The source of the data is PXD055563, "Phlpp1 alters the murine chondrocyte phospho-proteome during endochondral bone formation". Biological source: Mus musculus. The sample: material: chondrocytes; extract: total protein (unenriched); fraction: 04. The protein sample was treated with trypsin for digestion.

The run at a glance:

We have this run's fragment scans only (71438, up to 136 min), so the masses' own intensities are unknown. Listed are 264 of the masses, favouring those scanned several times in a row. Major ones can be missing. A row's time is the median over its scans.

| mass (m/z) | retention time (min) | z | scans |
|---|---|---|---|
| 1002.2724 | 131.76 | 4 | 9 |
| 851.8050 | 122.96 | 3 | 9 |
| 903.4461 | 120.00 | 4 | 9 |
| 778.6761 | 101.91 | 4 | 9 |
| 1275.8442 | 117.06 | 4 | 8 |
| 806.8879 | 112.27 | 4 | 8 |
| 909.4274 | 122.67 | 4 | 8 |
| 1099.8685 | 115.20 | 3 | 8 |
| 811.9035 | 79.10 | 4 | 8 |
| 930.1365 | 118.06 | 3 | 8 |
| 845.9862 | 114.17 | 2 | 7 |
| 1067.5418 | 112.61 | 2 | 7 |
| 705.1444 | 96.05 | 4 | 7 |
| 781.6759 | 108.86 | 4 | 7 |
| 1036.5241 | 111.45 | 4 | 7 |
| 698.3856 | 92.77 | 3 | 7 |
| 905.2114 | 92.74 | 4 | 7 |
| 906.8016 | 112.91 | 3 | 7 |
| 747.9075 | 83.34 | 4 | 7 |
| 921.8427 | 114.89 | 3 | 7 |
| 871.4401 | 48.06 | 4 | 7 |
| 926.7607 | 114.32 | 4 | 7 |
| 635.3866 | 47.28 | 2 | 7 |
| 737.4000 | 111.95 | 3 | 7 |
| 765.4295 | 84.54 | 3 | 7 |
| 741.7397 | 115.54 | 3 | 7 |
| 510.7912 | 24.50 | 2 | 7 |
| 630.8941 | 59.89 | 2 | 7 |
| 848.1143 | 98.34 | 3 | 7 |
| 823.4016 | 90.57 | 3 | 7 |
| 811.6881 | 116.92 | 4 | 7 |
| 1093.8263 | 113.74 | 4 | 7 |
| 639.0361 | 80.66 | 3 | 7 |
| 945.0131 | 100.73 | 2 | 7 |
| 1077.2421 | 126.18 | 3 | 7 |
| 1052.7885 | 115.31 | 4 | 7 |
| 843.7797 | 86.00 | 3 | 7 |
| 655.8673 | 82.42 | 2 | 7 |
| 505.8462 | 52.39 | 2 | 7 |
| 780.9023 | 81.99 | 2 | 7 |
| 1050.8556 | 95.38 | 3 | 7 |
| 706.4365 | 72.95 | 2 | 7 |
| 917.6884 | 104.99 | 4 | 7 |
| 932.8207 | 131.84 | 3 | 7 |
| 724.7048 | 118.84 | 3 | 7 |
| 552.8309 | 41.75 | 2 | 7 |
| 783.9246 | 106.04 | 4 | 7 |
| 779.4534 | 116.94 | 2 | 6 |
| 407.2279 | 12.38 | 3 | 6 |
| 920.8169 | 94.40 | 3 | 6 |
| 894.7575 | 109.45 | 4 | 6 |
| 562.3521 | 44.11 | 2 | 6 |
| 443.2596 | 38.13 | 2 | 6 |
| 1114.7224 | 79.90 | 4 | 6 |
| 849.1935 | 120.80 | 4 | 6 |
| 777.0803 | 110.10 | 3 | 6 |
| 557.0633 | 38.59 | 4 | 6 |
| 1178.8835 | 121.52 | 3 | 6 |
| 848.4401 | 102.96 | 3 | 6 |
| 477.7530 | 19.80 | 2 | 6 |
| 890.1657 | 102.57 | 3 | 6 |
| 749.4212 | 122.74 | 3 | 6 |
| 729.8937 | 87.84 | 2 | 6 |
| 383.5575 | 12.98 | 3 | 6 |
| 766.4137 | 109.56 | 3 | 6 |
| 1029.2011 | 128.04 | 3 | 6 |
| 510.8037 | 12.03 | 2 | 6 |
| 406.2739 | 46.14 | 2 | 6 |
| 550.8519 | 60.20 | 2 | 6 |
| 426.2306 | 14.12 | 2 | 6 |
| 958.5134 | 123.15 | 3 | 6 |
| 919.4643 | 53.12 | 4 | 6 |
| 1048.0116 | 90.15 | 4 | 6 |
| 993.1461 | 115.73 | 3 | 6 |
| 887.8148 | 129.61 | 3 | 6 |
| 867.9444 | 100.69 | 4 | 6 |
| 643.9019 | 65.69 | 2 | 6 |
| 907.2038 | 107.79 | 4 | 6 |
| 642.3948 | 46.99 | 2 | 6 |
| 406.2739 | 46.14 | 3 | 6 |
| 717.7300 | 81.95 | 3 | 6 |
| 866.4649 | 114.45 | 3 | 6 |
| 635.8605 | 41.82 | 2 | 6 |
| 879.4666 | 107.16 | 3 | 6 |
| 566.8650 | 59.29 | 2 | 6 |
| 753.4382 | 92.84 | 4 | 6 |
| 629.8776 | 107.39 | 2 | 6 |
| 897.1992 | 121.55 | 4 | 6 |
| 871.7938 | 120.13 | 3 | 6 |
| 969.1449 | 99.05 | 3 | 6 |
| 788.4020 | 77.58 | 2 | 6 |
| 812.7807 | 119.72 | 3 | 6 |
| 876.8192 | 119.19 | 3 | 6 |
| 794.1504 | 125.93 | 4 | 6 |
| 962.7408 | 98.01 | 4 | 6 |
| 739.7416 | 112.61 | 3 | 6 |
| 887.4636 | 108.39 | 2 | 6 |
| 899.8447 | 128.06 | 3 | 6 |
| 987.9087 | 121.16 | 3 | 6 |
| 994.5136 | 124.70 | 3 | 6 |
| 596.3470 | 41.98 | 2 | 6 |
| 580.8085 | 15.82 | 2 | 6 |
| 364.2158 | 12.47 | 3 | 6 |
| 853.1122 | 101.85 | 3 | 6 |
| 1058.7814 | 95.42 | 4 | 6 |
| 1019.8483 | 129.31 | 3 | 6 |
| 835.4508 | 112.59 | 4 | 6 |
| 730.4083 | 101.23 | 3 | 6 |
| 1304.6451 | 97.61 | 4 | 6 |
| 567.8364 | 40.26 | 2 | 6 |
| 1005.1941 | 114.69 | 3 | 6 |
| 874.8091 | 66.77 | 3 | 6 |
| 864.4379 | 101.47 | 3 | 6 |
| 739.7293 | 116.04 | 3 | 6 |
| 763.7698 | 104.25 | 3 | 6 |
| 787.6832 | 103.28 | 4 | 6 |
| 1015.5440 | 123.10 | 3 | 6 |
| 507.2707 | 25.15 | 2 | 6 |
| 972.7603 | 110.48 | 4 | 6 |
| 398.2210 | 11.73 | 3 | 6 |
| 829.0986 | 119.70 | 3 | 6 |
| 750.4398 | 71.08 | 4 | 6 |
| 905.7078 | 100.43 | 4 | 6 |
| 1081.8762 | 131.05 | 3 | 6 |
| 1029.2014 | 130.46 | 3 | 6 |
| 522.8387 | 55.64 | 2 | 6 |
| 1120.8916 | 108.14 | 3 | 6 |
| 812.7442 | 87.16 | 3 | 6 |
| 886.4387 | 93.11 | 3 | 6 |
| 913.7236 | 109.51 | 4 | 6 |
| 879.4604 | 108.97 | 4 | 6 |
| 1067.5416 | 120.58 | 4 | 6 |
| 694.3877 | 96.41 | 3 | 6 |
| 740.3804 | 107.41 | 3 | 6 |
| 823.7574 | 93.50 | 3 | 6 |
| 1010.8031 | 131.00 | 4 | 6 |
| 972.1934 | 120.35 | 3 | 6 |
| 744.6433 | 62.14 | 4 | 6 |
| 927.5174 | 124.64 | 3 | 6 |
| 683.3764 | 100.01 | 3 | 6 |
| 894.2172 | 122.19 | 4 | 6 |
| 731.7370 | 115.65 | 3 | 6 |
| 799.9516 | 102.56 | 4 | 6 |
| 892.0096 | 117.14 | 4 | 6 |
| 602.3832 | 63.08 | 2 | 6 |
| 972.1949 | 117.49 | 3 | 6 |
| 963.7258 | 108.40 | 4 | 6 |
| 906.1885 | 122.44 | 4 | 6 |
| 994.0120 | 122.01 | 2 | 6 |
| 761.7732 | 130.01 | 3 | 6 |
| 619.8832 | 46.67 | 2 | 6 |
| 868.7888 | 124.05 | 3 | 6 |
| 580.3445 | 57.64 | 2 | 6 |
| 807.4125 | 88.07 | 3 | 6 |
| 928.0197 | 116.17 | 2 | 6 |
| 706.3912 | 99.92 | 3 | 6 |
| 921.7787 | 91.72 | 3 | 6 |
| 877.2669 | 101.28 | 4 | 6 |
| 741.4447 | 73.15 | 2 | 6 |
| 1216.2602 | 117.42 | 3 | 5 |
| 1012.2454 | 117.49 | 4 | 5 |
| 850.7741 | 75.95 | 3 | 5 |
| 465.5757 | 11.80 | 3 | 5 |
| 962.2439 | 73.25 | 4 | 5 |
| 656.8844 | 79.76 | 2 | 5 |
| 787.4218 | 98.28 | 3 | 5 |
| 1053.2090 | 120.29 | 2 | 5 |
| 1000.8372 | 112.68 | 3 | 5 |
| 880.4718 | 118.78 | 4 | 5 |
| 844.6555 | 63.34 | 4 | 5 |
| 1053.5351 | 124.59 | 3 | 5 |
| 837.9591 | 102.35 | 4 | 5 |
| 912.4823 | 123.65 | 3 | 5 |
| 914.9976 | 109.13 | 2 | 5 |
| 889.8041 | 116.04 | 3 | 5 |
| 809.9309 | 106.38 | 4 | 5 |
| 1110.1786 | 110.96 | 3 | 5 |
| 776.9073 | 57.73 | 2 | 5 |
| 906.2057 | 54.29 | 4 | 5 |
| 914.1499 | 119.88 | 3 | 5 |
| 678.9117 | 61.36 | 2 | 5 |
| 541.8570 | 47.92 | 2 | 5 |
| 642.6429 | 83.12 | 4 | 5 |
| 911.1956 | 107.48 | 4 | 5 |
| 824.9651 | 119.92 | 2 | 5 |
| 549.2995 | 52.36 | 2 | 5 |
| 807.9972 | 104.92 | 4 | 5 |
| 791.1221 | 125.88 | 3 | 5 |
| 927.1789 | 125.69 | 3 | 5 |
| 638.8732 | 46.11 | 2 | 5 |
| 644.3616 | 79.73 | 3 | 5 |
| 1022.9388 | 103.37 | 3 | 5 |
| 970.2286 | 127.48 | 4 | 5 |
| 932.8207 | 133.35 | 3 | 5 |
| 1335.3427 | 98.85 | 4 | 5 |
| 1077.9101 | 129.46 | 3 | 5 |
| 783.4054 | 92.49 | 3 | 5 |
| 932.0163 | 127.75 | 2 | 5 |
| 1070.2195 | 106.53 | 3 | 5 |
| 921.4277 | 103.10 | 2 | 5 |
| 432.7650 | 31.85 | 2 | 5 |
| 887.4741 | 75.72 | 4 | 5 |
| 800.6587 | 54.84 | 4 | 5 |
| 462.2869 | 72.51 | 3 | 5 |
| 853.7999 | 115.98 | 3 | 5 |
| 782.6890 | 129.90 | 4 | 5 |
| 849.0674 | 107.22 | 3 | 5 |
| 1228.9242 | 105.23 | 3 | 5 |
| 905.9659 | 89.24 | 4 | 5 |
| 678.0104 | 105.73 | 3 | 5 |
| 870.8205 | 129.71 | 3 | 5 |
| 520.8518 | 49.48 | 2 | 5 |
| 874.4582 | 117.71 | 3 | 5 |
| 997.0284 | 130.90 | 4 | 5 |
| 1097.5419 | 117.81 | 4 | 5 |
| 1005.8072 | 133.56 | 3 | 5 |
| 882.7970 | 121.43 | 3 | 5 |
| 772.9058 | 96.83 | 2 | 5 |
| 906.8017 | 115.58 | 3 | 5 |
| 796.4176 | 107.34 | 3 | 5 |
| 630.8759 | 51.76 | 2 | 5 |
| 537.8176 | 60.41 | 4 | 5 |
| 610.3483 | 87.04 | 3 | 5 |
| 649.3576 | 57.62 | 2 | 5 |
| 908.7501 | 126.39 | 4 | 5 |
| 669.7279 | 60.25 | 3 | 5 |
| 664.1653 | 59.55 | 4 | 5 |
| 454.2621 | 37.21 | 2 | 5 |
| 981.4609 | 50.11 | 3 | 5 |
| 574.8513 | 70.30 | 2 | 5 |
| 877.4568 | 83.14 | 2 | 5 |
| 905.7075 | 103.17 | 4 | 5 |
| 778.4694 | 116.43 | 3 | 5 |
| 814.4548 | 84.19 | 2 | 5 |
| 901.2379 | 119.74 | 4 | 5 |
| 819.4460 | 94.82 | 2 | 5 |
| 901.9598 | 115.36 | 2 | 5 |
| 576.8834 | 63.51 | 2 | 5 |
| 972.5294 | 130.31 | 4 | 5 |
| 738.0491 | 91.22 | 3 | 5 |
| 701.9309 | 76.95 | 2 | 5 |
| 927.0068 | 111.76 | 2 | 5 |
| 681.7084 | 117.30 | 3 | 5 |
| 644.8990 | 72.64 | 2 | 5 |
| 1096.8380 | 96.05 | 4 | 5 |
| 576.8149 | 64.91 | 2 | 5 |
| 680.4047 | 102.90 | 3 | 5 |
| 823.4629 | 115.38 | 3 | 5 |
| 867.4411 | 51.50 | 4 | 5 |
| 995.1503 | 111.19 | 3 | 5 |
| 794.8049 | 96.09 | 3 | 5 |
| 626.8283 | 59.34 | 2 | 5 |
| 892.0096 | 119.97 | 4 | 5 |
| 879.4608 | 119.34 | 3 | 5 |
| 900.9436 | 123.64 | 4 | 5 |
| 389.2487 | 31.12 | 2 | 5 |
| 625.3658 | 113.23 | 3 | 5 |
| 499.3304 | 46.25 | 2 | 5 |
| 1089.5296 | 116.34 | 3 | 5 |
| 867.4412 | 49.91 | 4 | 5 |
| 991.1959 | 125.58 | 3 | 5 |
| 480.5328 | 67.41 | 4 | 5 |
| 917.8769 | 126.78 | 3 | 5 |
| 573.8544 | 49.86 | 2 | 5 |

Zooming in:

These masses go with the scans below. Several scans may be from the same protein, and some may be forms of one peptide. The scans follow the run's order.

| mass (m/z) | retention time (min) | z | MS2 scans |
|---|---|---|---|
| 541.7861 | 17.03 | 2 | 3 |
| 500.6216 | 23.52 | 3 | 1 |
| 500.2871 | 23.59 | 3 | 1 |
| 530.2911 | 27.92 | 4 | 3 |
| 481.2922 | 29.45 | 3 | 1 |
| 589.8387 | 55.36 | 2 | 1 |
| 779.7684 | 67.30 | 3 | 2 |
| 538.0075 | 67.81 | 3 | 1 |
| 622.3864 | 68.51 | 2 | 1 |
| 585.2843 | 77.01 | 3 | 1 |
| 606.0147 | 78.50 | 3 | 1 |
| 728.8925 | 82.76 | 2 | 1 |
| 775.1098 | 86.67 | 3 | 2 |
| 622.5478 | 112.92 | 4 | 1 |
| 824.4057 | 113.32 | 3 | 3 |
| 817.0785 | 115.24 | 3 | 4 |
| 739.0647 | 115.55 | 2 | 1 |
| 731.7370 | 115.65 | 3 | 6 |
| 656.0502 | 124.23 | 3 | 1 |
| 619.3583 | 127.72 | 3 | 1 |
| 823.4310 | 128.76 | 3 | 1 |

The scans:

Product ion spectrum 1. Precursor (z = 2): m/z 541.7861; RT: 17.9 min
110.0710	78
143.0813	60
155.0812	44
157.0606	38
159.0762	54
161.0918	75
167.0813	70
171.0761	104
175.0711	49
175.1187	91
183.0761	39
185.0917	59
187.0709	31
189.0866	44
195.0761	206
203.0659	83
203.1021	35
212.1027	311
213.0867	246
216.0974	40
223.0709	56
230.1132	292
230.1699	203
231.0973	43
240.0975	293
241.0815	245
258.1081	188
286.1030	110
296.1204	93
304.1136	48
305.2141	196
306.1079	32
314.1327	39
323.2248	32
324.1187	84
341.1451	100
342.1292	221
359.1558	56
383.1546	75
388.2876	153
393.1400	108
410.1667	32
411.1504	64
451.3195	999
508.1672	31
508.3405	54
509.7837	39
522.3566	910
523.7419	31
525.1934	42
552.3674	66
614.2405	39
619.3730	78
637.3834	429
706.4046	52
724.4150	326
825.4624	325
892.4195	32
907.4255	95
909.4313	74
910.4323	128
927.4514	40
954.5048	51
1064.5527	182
Matches:
1. [+42.0106]-AASSSGEK[+304.2071], probability 98%
Protein: Mediator of RNA polymerase II transcription subunit 4 (Med4, Q9CQA5)
Interpreted peaks: b2-18 at 167.0813, b2 at 185.0917, whole tag at 305.2141, b4-18 at 341.1451, b4 at 359.1558, y1 at 451.3195, b7-18 at 614.2405, y3-18 at 619.3730, y3 at 637.3834, y4-18 at 706.4046, y4 at 724.4150

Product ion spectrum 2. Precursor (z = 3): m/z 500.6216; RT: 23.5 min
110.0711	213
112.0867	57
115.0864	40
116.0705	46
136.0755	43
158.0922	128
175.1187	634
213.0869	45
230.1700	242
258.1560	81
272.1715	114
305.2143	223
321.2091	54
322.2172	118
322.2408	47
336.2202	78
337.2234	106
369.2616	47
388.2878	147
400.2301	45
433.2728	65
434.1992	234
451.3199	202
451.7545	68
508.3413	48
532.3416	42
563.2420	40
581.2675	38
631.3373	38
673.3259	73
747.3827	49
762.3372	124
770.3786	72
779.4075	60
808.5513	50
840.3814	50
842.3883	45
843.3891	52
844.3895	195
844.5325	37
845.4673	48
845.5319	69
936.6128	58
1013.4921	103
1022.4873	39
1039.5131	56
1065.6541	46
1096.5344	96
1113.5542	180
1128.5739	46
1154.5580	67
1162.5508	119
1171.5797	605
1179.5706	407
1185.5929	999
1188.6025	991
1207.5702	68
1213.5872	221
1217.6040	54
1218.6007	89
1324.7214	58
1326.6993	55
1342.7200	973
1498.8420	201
Matches:
1. [+304.2071]-K[+304.2071]AQESGDR isolated at M+1, probability 75%
2. something unlisted, probability 25%
Protein: Protein FAM25A (Fam25a, Q8CF02), if the peptide is right
Interpreted peaks: R-17 immonium at 112.0867, y1-17 at 158.0922, y1 at 175.1187, whole tag at 305.2143, b1^2 at 369.2616, y4 at 434.1992, y5 at 563.2420, y7 at 762.3372, b2 at 808.5513, b3 at 936.6128, b4 at 1065.6541, prec at 1498.8420

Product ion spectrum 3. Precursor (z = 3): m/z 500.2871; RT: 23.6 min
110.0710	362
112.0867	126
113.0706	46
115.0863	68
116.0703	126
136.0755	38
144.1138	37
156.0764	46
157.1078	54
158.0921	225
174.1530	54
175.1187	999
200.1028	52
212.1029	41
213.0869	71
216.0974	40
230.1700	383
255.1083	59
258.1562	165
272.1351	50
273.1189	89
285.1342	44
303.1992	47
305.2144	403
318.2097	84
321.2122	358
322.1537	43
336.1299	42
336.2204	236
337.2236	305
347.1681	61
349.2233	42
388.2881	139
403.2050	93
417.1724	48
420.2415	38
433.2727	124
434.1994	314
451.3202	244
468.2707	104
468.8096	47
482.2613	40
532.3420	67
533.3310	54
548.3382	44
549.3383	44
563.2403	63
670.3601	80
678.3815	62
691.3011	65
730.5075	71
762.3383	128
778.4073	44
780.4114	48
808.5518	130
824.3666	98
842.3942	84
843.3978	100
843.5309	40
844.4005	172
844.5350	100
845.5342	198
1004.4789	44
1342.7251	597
Matches:
1. [+304.2071]-K[+304.2071]AQESGDR, probability 99%
Protein: Protein FAM25A (Fam25a, Q8CF02)
Interpreted peaks: R-17 immonium at 112.0867, y1-18 at 157.1078, y1-17 at 158.0921, y1 at 175.1187, y2-18 at 272.1351, y2-17 at 273.1189, whole tag at 305.2144, y3 at 347.1681, y4-17 at 417.1724, y4 at 434.1994, b3^2 at 468.8096, b4^2 at 533.3310, y5 at 563.2403, y6 at 691.3011, y7 at 762.3383, b2 at 808.5518

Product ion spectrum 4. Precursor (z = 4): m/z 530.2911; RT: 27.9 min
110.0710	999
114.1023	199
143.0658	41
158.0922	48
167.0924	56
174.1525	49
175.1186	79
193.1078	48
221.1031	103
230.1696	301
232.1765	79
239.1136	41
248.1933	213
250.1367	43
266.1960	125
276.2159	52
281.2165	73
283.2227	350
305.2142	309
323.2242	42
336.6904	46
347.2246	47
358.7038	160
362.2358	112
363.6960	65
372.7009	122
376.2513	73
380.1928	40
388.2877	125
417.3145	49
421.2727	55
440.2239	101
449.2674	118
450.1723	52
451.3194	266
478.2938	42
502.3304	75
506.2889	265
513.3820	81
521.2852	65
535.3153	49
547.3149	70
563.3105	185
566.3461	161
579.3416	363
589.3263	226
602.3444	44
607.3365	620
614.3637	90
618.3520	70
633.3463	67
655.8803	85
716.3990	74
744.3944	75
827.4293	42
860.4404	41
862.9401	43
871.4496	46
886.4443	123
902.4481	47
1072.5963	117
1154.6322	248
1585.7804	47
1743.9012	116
Matches:
1. [+304.2071]-GSGTHM[+15.9949]NDK[+304.2071]DK[+304.2071], probability 99%
Protein: Basigin (Bsg, P18572)
Interpreted peaks: H immonium at 110.0710, whole tag at 305.2142, b1 at 362.2358, b5-18^2 at 363.6960, b5^2 at 372.7009, a2 at 421.2727, b2 at 449.2674, y1 at 451.3194, a3 at 478.2938, b3 at 506.2889, y2 at 566.3461, a4 at 579.3416, b4-18 at 589.3263, b4 at 607.3365, y5^2 at 614.3637, a5 at 716.3990, b5 at 744.3944, b6-64 at 827.4293

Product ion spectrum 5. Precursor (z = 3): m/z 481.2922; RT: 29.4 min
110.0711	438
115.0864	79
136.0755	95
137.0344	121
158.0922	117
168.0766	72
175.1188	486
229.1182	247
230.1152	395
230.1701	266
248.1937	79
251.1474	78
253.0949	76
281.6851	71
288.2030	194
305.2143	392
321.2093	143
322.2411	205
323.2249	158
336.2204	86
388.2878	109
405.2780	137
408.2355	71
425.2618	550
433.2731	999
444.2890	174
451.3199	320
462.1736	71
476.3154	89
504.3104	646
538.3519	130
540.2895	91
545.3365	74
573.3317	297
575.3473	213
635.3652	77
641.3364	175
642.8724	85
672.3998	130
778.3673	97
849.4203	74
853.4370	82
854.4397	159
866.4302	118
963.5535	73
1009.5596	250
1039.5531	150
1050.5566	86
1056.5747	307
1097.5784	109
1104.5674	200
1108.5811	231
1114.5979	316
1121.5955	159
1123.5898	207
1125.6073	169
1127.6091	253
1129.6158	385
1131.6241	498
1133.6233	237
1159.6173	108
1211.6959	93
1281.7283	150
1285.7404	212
Matches:
1. [+304.2071]-REVTNSK[+304.2071], probability 40%
2. something unlisted, probability 60%
Protein: Telomere-associated protein RIF1 (Rif1, Q6PR54), if the peptide is right
Interpreted peaks: whole tag at 305.2143, y1 at 451.3199, y2 at 538.3519, b2-17 at 573.3317, y3-17 at 635.3652, b3-17 at 672.3998, y6-18 at 963.5535

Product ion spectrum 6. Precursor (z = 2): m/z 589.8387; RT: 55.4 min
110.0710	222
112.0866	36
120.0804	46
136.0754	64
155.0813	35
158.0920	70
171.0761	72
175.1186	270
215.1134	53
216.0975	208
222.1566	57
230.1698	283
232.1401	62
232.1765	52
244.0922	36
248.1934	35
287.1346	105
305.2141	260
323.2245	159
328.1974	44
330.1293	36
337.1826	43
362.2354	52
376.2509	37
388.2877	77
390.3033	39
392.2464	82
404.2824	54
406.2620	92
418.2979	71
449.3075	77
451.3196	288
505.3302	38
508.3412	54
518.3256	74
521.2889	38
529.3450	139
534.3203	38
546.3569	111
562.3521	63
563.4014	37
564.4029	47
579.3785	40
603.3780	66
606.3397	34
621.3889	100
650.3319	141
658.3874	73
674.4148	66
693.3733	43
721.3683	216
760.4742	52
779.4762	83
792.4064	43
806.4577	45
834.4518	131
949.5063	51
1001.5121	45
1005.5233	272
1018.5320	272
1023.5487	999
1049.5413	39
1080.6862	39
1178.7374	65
Matches:
1. [+304.2071]-SEEALIGR, probability 99%
Protein: Telomere-associated protein RIF1 (Rif1, Q6PR54)
Interpreted peaks: R-17 immonium at 112.0866, y1-17 at 158.0920, y1 at 175.1186, y2-17 at 215.1134, y2 at 232.1401, whole tag at 305.2141, y3-17 at 328.1974, b1 at 392.2464, b2 at 521.2889, y5 at 529.3450, b3 at 650.3319, y6 at 658.3874, a4 at 693.3733, b4 at 721.3683, a5 at 806.4577, b5 at 834.4518

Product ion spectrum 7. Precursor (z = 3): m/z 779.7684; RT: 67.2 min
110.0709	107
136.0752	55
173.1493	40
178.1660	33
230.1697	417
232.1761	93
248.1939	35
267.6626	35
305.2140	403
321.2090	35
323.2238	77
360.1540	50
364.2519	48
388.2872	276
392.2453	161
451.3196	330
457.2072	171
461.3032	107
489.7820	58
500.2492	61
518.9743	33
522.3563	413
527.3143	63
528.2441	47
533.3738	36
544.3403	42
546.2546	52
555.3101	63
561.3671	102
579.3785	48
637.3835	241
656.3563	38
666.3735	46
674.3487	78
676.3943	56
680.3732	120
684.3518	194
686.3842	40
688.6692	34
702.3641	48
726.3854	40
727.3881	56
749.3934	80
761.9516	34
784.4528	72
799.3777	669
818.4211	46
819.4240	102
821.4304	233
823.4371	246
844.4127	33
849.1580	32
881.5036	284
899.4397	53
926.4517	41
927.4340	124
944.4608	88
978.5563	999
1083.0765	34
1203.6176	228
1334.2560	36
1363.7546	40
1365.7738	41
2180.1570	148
Matches:
1. [+304.2071]-SYEN[+0.9840]QK[+304.2071]PPFDAK[+304.2071], probability 99%
Protein: NADPH--cytochrome P450 reductase (Por, P37040)
Interpreted peaks: Y immonium at 136.0752, whole tag at 305.2140, int. PFD at 360.1540, a1 at 364.2519, b1 at 392.2453, y1 at 451.3196, int. PPFD at 457.2072, y6^2 at 489.7820, y2 at 522.3563, a2 at 527.3143, int. PPFDA at 528.2441, int. QK[+304.2071]-28 at 533.3738, b2 at 555.3101, int. QK[+304.2071] at 561.3671, y3 at 637.3835, a3 at 656.3563, int. N[+0.9840]QK[+304.2071] at 676.3943, b6^2 at 680.3732, b3 at 684.3518, y4 at 784.4528, b4 at 799.3777, y5 at 881.5036, a5 at 899.4397, b5 at 927.4340, y6 at 978.5563

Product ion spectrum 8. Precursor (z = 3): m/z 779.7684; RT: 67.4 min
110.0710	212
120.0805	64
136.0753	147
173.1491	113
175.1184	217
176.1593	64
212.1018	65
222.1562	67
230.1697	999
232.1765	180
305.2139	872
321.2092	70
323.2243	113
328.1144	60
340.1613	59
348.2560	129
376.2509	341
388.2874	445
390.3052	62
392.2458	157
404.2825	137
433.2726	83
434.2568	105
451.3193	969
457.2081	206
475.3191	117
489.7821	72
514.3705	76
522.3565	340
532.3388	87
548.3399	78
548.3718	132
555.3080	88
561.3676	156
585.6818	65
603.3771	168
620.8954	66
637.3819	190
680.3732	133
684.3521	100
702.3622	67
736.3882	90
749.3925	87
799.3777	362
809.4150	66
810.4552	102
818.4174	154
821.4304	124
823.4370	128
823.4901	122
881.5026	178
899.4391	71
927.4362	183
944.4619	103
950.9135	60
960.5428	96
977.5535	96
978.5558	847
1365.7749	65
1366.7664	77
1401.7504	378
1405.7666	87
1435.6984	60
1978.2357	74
Same precursor as scan 7 and at about the same time. Recurring here: that scan's b5, b6^2, y1, y2, y3, y5, y6 and y6^2.
Matches:
1. [+304.2071]-SYEN[+0.9840]QK[+304.2071]PPFDAK[+304.2071], probability 99%
Protein: NADPH--cytochrome P450 reductase (Por, P37040)
Interpreted peaks: F immonium at 120.0805, Y immonium at 136.0753, whole tag at 305.2139, b1 at 392.2458, y1 at 451.3193, int. PPFD at 457.2081, y6^2 at 489.7821, y2 at 522.3565, b2 at 555.3080, y3 at 637.3819, b6^2 at 680.3732, b3 at 684.3521, b4 at 799.3777, y5 at 881.5026, a5 at 899.4391, b5 at 927.4362, y6-18 at 960.5428, y6 at 978.5558

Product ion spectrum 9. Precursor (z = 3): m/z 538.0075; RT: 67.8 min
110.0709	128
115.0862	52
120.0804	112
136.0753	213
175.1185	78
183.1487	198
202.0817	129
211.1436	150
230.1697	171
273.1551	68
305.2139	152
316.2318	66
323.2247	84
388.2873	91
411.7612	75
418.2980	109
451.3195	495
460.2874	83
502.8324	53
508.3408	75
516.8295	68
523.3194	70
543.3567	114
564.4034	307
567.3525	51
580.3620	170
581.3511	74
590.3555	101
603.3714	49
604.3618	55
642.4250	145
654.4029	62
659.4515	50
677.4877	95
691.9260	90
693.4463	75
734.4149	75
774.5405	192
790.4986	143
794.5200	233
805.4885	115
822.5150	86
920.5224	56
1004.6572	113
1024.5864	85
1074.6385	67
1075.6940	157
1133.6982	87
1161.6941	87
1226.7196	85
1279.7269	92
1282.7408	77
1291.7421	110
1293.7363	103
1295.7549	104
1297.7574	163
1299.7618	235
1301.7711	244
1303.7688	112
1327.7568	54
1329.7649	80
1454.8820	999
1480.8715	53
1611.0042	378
Matches:
1. [+304.2071]-RVVYPLEK[+304.2071], probability 99%
Protein: H/ACA ribonucleoprotein complex subunit DKC1 (Dkc1, Q9ESX5)
Interpreted peaks: Y immonium at 136.0753, whole tag at 305.2139, b4^2 at 411.7612, y1 at 451.3195, b5^2 at 460.2874, b6^2 at 516.8295, b2-17 at 543.3567, y7-18^2 at 567.3525, y2 at 580.3620, b7^2 at 581.3511, b3-17 at 642.4250, b3 at 659.4515, y3 at 693.4463, y4 at 790.4986, a4 at 794.5200, b4-17 at 805.4885, b4 at 822.5150, y7-18 at 1133.6982, b7 at 1161.6941

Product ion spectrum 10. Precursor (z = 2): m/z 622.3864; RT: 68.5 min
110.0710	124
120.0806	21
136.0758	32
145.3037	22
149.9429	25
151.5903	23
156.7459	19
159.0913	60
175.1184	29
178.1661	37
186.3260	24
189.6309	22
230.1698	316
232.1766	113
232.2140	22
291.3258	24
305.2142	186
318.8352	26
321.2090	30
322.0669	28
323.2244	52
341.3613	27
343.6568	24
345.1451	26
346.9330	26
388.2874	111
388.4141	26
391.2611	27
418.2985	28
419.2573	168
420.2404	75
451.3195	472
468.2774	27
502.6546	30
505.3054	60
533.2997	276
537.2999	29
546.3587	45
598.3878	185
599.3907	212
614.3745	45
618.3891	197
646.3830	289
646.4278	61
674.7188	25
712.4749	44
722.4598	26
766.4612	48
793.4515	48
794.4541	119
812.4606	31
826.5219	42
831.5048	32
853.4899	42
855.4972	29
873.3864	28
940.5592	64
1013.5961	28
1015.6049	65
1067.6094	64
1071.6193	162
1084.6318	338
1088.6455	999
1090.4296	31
Matches:
1. [+304.2071]-LGGGGFK[+304.2071], probability 65%
2. something unlisted, probability 35%
Protein: Oligodendrocyte transcription factor 2 (Olig2, Q9EQW6), if the peptide is right
Interpreted peaks: F immonium at 120.0806, whole tag at 305.2142, b1 at 418.2985, y1 at 451.3195, y2 at 598.3878, a5 at 618.3891, b5 at 646.3830, b6 at 793.4515

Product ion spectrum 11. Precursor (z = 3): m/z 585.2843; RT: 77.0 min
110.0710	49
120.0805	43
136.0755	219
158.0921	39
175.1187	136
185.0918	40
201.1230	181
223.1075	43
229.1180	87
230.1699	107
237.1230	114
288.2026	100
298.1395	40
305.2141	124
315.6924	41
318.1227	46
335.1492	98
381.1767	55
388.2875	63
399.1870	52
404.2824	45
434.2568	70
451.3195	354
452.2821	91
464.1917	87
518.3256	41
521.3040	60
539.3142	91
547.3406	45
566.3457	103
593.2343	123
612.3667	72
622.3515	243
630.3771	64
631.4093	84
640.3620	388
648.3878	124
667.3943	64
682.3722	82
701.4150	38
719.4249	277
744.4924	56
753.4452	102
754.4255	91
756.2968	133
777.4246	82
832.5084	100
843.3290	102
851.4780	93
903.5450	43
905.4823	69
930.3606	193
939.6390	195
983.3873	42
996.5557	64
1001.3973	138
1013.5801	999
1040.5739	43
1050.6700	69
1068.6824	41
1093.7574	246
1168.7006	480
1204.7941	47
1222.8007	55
Matches:
1. [+304.2071]-FSTIASSYEEC[+57.0215]R, probability 99%
Protein: Dipeptidyl peptidase 3 (Dpp3, Q99KK7)
Interpreted peaks: F immonium at 120.0805, Y immonium at 136.0755, y1-17 at 158.0921, y1 at 175.1187, whole tag at 305.2141, y2-17 at 318.1227, y2 at 335.1492, b1 at 452.2821, y3 at 464.1917, b2-18 at 521.3040, b2 at 539.3142, y4 at 593.2343, a3 at 612.3667, b3-18 at 622.3515, b3 at 640.3620, b4 at 753.4452, y5 at 756.2968, y6 at 843.3290, y7 at 930.3606, y8-18 at 983.3873, y8 at 1001.3973

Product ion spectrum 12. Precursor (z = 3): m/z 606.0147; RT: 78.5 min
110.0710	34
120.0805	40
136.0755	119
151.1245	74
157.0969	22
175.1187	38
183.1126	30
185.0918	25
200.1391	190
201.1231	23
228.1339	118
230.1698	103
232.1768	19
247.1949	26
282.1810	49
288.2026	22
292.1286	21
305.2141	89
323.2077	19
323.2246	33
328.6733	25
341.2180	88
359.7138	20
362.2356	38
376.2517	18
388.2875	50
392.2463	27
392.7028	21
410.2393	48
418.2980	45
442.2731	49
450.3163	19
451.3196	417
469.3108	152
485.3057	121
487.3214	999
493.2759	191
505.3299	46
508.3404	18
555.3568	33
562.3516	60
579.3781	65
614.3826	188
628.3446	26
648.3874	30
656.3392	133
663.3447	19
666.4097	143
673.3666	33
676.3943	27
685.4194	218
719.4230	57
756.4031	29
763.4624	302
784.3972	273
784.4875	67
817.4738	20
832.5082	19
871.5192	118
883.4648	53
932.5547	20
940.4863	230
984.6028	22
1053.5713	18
Matches:
1. [+304.2071]-GMYQVGLPSQK[+304.2071], probability 99%
Protein: UDP-N-acetylhexosamine pyrophosphorylase-like protein 1 (Uap1l1, Q3TW96)
Interpreted peaks: Y immonium at 136.0755, whole tag at 305.2141, b1 at 362.2356, y1 at 451.3196, b2 at 493.2759, y2-17 at 562.3516, y2 at 579.3781, a3 at 628.3446, b3 at 656.3392, y3 at 666.4097, a4 at 756.4031, y4 at 763.4624, b4 at 784.3972, b5 at 883.4648, b6 at 940.4863, b7 at 1053.5713

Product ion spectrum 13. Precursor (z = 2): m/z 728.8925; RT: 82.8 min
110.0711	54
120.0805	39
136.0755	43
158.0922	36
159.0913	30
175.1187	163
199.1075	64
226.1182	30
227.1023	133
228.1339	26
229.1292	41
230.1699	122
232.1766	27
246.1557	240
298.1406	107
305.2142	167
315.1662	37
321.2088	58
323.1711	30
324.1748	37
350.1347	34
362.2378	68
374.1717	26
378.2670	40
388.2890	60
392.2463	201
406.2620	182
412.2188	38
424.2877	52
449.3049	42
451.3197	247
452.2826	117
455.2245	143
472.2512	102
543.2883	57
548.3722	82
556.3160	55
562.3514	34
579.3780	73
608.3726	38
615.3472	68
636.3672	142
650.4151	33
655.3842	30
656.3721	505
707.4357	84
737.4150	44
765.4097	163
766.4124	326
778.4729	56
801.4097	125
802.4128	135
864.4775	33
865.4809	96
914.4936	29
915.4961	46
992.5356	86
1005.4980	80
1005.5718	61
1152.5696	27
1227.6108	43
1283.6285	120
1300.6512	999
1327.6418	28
Matches:
1. [+304.2071]-FYADLAPEAR, probability 99%
Protein: UDP-N-acetylhexosamine pyrophosphorylase-like protein 1 (Uap1l1, Q3TW96)
Interpreted peaks: F immonium at 120.0805, Y immonium at 136.0755, y1-17 at 158.0922, y1 at 175.1187, y2-17 at 229.1292, y2 at 246.1557, int. APE at 298.1406, whole tag at 305.2142, int. YAD at 350.1347, a1 at 424.2877, b1 at 452.2826, y4-17 at 455.2245, y4 at 472.2512, y5 at 543.2883, b2 at 615.3472, y6 at 656.3721, b4 at 801.4097, b5 at 914.4936, y9 at 1005.4980
Probable second peptide in the scan: [+304.2071]-SPFEVQVSPEAGAQK[+304.2071], charge 3, m/z 728.07; its peaks: y1 at 451.3197, y2 at 579.3780, b3 at 636.3672, y3 at 650.4151, y4 at 707.4357, b4 at 765.4097, y5 at 778.4729, b5 at 864.4775, b6 at 992.5356

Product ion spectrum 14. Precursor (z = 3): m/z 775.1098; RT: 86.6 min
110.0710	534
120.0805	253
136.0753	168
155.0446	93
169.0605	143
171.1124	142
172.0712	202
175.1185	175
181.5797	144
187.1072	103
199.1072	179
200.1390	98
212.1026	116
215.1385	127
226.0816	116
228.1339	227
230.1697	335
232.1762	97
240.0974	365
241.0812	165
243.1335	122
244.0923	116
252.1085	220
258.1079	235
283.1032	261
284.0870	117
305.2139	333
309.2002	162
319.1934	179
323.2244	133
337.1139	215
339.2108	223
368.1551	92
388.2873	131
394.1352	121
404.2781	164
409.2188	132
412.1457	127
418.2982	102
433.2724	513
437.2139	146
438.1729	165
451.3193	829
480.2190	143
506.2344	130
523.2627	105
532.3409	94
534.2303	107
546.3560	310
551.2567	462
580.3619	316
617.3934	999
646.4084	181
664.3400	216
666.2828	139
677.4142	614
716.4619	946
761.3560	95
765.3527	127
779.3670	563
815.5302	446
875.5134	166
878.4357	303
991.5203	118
Matches:
1. [+304.2071]-QIAVVQEQFTPTPEK[+304.2071], probability 99%
Protein: Citramalyl-CoA lyase, mitochondrial (Clybl, Q8R4N0)
Interpreted peaks: F immonium at 120.0805, whole tag at 305.2139, y3^2 at 339.2108, b1 at 433.2724, y1 at 451.3193, b2 at 546.3560, y2 at 580.3619, b3 at 617.3934, y3 at 677.4142, b4 at 716.4619, b5 at 815.5302, y5 at 875.5134

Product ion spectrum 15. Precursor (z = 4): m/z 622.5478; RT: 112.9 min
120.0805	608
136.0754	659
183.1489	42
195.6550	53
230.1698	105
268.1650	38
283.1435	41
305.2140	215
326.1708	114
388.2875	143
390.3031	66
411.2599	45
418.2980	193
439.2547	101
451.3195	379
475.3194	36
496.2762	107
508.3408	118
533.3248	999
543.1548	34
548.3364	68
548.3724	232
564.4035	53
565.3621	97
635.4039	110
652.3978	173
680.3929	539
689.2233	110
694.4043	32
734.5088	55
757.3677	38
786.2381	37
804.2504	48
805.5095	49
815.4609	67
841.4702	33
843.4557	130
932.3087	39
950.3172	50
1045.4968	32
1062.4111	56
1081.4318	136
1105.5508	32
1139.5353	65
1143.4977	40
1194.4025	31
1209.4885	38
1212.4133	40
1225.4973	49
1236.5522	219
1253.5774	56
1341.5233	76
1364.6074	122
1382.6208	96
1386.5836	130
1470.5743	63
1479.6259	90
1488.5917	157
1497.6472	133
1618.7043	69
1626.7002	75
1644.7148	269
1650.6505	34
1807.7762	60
Matches:
1. [+304.2071]-IDFYFDENPYFENK[+304.2071] plus a calcium ion in place of two protons (+37.947 Da), site not determined, probability 90%
Protein: Protein SET (Set, Q9EQU5)
Interpreted peaks: F immonium at 120.0805, Y immonium at 136.0754, whole tag at 305.2140, a1 at 390.3031, b1 at 418.2980, y1 at 451.3195, b2 at 533.3248, y2-17 at 548.3364, y2 at 565.3621, a3 at 652.3978, b3 at 680.3929, y3 at 694.4043, a4 at 815.4609, y4 at 841.4702, b4 at 843.4557, b6 at 1105.5508, y8-18 at 1364.6074, y8 at 1382.6208, b8 at 1386.5836, y9-18 at 1479.6259, y9 at 1497.6472, y10-18 at 1626.7002, y10 at 1644.7148, y11 at 1807.7762

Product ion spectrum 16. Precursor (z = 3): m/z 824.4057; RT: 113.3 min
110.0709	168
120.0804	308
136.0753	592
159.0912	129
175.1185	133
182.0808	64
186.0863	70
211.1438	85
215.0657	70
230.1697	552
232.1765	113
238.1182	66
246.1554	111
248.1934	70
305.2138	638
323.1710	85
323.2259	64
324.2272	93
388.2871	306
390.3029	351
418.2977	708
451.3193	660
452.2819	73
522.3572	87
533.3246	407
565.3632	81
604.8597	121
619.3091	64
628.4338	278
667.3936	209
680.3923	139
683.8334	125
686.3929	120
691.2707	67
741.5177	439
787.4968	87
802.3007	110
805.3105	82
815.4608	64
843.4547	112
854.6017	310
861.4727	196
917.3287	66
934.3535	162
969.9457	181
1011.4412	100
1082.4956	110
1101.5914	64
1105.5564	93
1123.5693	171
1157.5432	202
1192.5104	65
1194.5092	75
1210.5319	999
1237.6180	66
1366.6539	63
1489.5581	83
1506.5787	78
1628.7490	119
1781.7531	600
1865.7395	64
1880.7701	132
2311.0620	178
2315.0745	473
Against scan 15, the neutral mass is about 15.97 Da lighter. The peaks in common include that scan's b1, b2, b3, b4, b6, y1 and y2. Moved by the same mass: scan 15's y8 to 1366.6539, y10 to 1628.7490.
Matches:
1. [+304.2071]-IDFYFDENPYFENK[+304.2071] and a sodium ion in place of a proton (+21.982 Da), position not fixed by the fragments, probability 90%
Protein: Protein SET (Set, Q9EQU5)
Interpreted peaks: F immonium at 120.0804, Y immonium at 136.0753, whole tag at 305.2138, a1 at 390.3029, b1 at 418.2977, y1 at 451.3193, b2 at 533.3246, y2 at 565.3632, y7^2 at 619.3091, b3 at 680.3923, y8^2 at 683.8334, a4 at 815.4608, b4 at 843.4547, y12^2 at 969.9457, b6 at 1105.5564, y6 at 1123.5693, y7 at 1237.6180, y8 at 1366.6539, y10 at 1628.7490

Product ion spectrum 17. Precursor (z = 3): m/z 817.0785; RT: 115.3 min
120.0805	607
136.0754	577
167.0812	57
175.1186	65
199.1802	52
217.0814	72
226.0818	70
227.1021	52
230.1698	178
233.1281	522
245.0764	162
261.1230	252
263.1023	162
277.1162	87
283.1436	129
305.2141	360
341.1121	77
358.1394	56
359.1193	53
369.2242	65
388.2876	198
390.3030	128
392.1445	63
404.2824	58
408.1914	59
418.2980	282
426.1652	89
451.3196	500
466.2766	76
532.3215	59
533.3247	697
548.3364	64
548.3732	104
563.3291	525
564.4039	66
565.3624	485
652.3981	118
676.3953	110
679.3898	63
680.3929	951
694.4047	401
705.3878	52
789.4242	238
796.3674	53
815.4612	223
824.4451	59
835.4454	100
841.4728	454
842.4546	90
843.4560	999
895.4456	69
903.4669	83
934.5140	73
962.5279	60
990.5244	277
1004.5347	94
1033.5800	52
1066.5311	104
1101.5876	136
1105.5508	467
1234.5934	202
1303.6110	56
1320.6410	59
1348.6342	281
Against scan 16, this peptide measures about 21.98 Da lighter. The peaks in common include that scan's b1, b2, b3, b4, b6, y1 and y2. Moved by the same mass: scan 16's y6 to 1101.5876.
Matches:
1. [+304.2071]-IDFYFDENPYFENK[+304.2071], probability 99%
Protein: Protein SET (Set, Q9EQU5)
Interpreted peaks: F immonium at 120.0805, Y immonium at 136.0754, int. DE-28 at 217.0814, int. PY-28 at 233.1281, int. DE at 245.0764, int. PY at 261.1230, int. DF at 263.1023, int. FE at 277.1162, whole tag at 305.2141, int. DEN at 359.1193, a1 at 390.3030, int. FDE at 392.1445, int. PYF at 408.1914, b1 at 418.2980, int. DFY at 426.1652, y1 at 451.3196, b2 at 533.3247, y2-17 at 548.3364, y2 at 565.3624, a3 at 652.3981, y3-18 at 676.3953, b3 at 680.3929, y3 at 694.4047, a4 at 815.4612, y4-17 at 824.4451, y4 at 841.4728, b4 at 843.4560, a5 at 962.5279, b5 at 990.5244, y5 at 1004.5347, y6 at 1101.5876, b6 at 1105.5508, b7 at 1234.5934, a8 at 1320.6410, b8 at 1348.6342

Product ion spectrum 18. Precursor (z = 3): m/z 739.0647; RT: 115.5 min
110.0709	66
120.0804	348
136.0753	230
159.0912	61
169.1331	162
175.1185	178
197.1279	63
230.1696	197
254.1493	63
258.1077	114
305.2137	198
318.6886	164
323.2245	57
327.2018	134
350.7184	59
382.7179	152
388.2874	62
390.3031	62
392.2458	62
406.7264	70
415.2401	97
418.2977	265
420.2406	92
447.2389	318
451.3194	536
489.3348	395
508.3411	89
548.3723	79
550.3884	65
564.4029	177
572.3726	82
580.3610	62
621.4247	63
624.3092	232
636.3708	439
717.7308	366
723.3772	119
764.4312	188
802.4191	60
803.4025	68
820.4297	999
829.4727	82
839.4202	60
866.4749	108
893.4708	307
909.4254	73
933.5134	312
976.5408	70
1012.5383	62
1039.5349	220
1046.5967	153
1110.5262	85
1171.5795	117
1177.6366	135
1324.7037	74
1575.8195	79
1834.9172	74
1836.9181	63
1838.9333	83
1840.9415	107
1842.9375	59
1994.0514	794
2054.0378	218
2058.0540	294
Matches: no reliable match

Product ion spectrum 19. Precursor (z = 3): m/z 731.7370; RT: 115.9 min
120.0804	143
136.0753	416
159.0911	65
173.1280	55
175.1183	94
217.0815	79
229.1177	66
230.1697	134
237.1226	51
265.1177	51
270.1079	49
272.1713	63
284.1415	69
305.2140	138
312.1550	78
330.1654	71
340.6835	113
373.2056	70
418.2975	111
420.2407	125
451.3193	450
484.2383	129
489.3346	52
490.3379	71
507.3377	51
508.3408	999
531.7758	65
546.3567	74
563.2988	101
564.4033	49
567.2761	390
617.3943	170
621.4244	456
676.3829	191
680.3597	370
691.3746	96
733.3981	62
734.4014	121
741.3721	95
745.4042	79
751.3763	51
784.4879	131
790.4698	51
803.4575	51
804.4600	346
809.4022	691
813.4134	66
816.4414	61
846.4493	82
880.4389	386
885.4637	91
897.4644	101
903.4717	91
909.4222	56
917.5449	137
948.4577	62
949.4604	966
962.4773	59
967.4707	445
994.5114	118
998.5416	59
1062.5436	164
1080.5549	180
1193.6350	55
Matches:
1. [+304.2071]-DM[+15.9949]LEASILDTYLGK[+304.2071], probability 99%
Protein: T-complex protein 1 subunit theta (Cct8, P42932)
Interpreted peaks: Y immonium at 136.0753, int. DT at 217.0815, int. LD at 229.1177, int. TY-28 at 237.1226, int. TY at 265.1177, whole tag at 305.2140, int. LDT-18 at 312.1550, int. LDT at 330.1654, b1 at 420.2407, y1 at 451.3193, y2 at 508.3408, b2 at 567.2761, y3 at 621.4244, b3 at 680.3597, b4-64 at 745.4042, y4 at 784.4879, b4 at 809.4022, b5-64 at 816.4414, b5 at 880.4389, b6-64 at 903.4717, b6-18 at 949.4604, b6 at 967.4707, b7-18 at 1062.5436, b7 at 1080.5549, b8 at 1193.6350

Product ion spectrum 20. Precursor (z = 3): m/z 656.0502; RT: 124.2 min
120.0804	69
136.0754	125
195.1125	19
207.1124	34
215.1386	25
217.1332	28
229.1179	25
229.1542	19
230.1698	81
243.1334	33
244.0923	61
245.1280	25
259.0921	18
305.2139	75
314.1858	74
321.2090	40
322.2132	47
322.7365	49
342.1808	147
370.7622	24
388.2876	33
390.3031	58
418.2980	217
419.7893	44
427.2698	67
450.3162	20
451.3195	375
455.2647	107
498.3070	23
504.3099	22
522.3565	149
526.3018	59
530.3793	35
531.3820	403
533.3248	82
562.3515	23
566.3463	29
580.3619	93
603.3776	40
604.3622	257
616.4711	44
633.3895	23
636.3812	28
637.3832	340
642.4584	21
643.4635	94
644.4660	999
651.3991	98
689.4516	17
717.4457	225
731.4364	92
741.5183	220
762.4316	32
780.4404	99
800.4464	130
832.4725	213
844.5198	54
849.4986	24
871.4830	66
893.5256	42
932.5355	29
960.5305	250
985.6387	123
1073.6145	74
Matches:
1. [+304.2071]-LDALDQLLEEAK[+304.2071], probability 99%
Protein: ADP-ribosylation factor-binding protein GGA3 (Gga3, Q8BMI3)
Interpreted peaks: whole tag at 305.2139, a1 at 390.3031, b1 at 418.2980, y1 at 451.3195, y2 at 522.3565, b2 at 533.3248, b3 at 604.3622, y3-18 at 633.3895, y3 at 651.3991, a4 at 689.4516, b4 at 717.4457, y4-18 at 762.4316, y4 at 780.4404, b5 at 832.4725, y5 at 893.5256, a6 at 932.5355, b6 at 960.5305, b7 at 1073.6145

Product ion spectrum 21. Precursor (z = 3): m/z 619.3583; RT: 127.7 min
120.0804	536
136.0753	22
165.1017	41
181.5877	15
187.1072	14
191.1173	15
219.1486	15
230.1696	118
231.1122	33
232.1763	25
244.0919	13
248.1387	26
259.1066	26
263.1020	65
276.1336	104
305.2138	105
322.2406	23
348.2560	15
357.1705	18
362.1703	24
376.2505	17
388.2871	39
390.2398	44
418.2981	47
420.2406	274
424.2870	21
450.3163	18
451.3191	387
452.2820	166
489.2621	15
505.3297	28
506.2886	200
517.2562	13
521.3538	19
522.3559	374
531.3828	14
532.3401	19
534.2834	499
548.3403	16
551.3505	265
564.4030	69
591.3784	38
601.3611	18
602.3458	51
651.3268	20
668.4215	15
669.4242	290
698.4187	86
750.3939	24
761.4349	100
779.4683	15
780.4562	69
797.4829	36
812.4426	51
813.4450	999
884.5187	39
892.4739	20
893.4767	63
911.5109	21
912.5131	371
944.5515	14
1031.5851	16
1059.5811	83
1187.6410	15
Matches:
1. [+304.2071]-FVFDVFQFAK[+304.2071], probability 99%
Protein: UDP-N-acetylhexosamine pyrophosphorylase-like protein 1 (Uap1l1, Q3TW96)
Interpreted peaks: F immonium at 120.0804, int. FQ-28 at 248.1387, int. FD at 263.1020, int. FQ at 276.1336, whole tag at 305.2138, int. VFD at 362.1703, a1 at 424.2870, y1 at 451.3191, b1 at 452.2820, y2-17 at 505.3297, y2 at 522.3559, b2 at 551.3505, y3 at 669.4242, b3 at 698.4187, y4-18 at 779.4683, y4-17 at 780.4562, y4 at 797.4829, b4 at 813.4450, a5 at 884.5187, b5 at 912.5131, y5 at 944.5515, a6 at 1031.5851, b6 at 1059.5811, b7 at 1187.6410

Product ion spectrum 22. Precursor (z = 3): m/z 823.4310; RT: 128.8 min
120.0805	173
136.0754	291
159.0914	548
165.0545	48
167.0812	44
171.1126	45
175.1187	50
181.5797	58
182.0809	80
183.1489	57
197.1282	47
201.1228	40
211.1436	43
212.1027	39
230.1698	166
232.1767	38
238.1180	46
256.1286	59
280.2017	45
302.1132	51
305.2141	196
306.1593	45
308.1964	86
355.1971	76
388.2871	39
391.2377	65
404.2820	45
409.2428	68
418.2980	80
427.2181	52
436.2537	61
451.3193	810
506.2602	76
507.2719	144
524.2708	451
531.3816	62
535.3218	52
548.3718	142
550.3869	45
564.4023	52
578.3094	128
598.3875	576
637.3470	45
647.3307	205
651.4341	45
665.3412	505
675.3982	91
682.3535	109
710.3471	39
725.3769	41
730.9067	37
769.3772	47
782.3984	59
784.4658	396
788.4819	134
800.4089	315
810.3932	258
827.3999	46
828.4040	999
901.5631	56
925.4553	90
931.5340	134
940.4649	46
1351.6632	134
Matches:
1. [+304.2071]-SDASYPPITDWFWFK[+304.2071], probability 99%
Protein: Basigin (Bsg, P18572)
Interpreted peaks: F immonium at 120.0805, Y immonium at 136.0754, W immonium at 159.0914, int. PI-28 at 183.1489, int. PI at 211.1436, int. DW at 302.1132, whole tag at 305.2141, int. PPI at 308.1964, int. PPIT at 409.2428, int. PITD at 427.2181, y1 at 451.3193, b2 at 507.2719, int. PPITD at 524.2708, b3 at 578.3094, y2 at 598.3875, a4 at 637.3470, b4-18 at 647.3307, b4 at 665.3412, int. PPITDW at 710.3471, y3 at 784.4658, a5 at 800.4089, b5-18 at 810.3932, b5 at 828.4040, b6 at 925.4553, y4 at 931.5340, b10 at 1351.6632

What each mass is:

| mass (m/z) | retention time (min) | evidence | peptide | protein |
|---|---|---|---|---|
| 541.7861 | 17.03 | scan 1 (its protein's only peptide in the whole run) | [+42.0106]-AASSSGEK[+304.2071] | Med4 (rests on one peptide) |
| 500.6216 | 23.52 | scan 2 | [+304.2071]-K[+304.2071]AQESGDR isolated at M+1 (uncertain) | Fam25a, if the peptide is right |
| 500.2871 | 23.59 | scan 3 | [+304.2071]-K[+304.2071]AQESGDR | Fam25a |
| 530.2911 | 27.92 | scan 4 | [+304.2071]-GSGTHM[+15.9949]NDK[+304.2071]DK[+304.2071] | Bsg |
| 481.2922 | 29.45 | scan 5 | [+304.2071]-REVTNSK[+304.2071] (only a guess) | Rif1, if the peptide is right |
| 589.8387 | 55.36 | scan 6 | [+304.2071]-SEEALIGR | Rif1 |
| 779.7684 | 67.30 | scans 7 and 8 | [+304.2071]-SYEN[+0.9840]QK[+304.2071]PPFDAK[+304.2071] | Por |
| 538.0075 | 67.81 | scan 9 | [+304.2071]-RVVYPLEK[+304.2071] | Dkc1 |
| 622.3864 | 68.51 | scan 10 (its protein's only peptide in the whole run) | [+304.2071]-LGGGGFK[+304.2071] (uncertain) | Olig2, if the peptide is right (rests on one peptide) |
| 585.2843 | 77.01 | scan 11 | [+304.2071]-FSTIASSYEEC[+57.0215]R | Dpp3 |
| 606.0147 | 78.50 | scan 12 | [+304.2071]-GMYQVGLPSQK[+304.2071] | Uap1l1 |
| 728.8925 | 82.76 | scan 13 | [+304.2071]-FYADLAPEAR | Uap1l1 |
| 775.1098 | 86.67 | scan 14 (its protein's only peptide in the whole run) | [+304.2071]-QIAVVQEQFTPTPEK[+304.2071] | Clybl (rests on one peptide) |
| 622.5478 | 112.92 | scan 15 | [+304.2071]-IDFYFDENPYFENK[+304.2071] and a calcium ion in place of two protons (+37.947 Da), position not fixed by the fragments | Set |
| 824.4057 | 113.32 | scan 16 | [+304.2071]-IDFYFDENPYFENK[+304.2071] with a sodium ion in place of a proton (+21.982 Da); the site is not settled | Set |
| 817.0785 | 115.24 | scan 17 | [+304.2071]-IDFYFDENPYFENK[+304.2071] | Set |
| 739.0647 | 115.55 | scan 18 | unassigned | - |
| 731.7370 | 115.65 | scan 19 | [+304.2071]-DM[+15.9949]LEASILDTYLGK[+304.2071] | Cct8 |
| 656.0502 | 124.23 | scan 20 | [+304.2071]-LDALDQLLEEAK[+304.2071] | Gga3 |
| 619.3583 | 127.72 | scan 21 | [+304.2071]-FVFDVFQFAK[+304.2071] | Uap1l1 |
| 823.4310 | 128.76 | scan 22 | [+304.2071]-SDASYPPITDWFWFK[+304.2071] | Bsg |

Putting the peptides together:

- Scans 4 and 22: 2 peptides of Basigin (Bsg, P18572). These scans cover residues 244-258 and 371-381 of its 389 residues.
- Scans 12, 13 and 21: 3 peptides of UDP-N-acetylhexosamine pyrophosphorylase-like protein 1 (Uap1l1, Q3TW96). These scans cover residues 22-31, 126-136 and 384-393 of its 507 residues.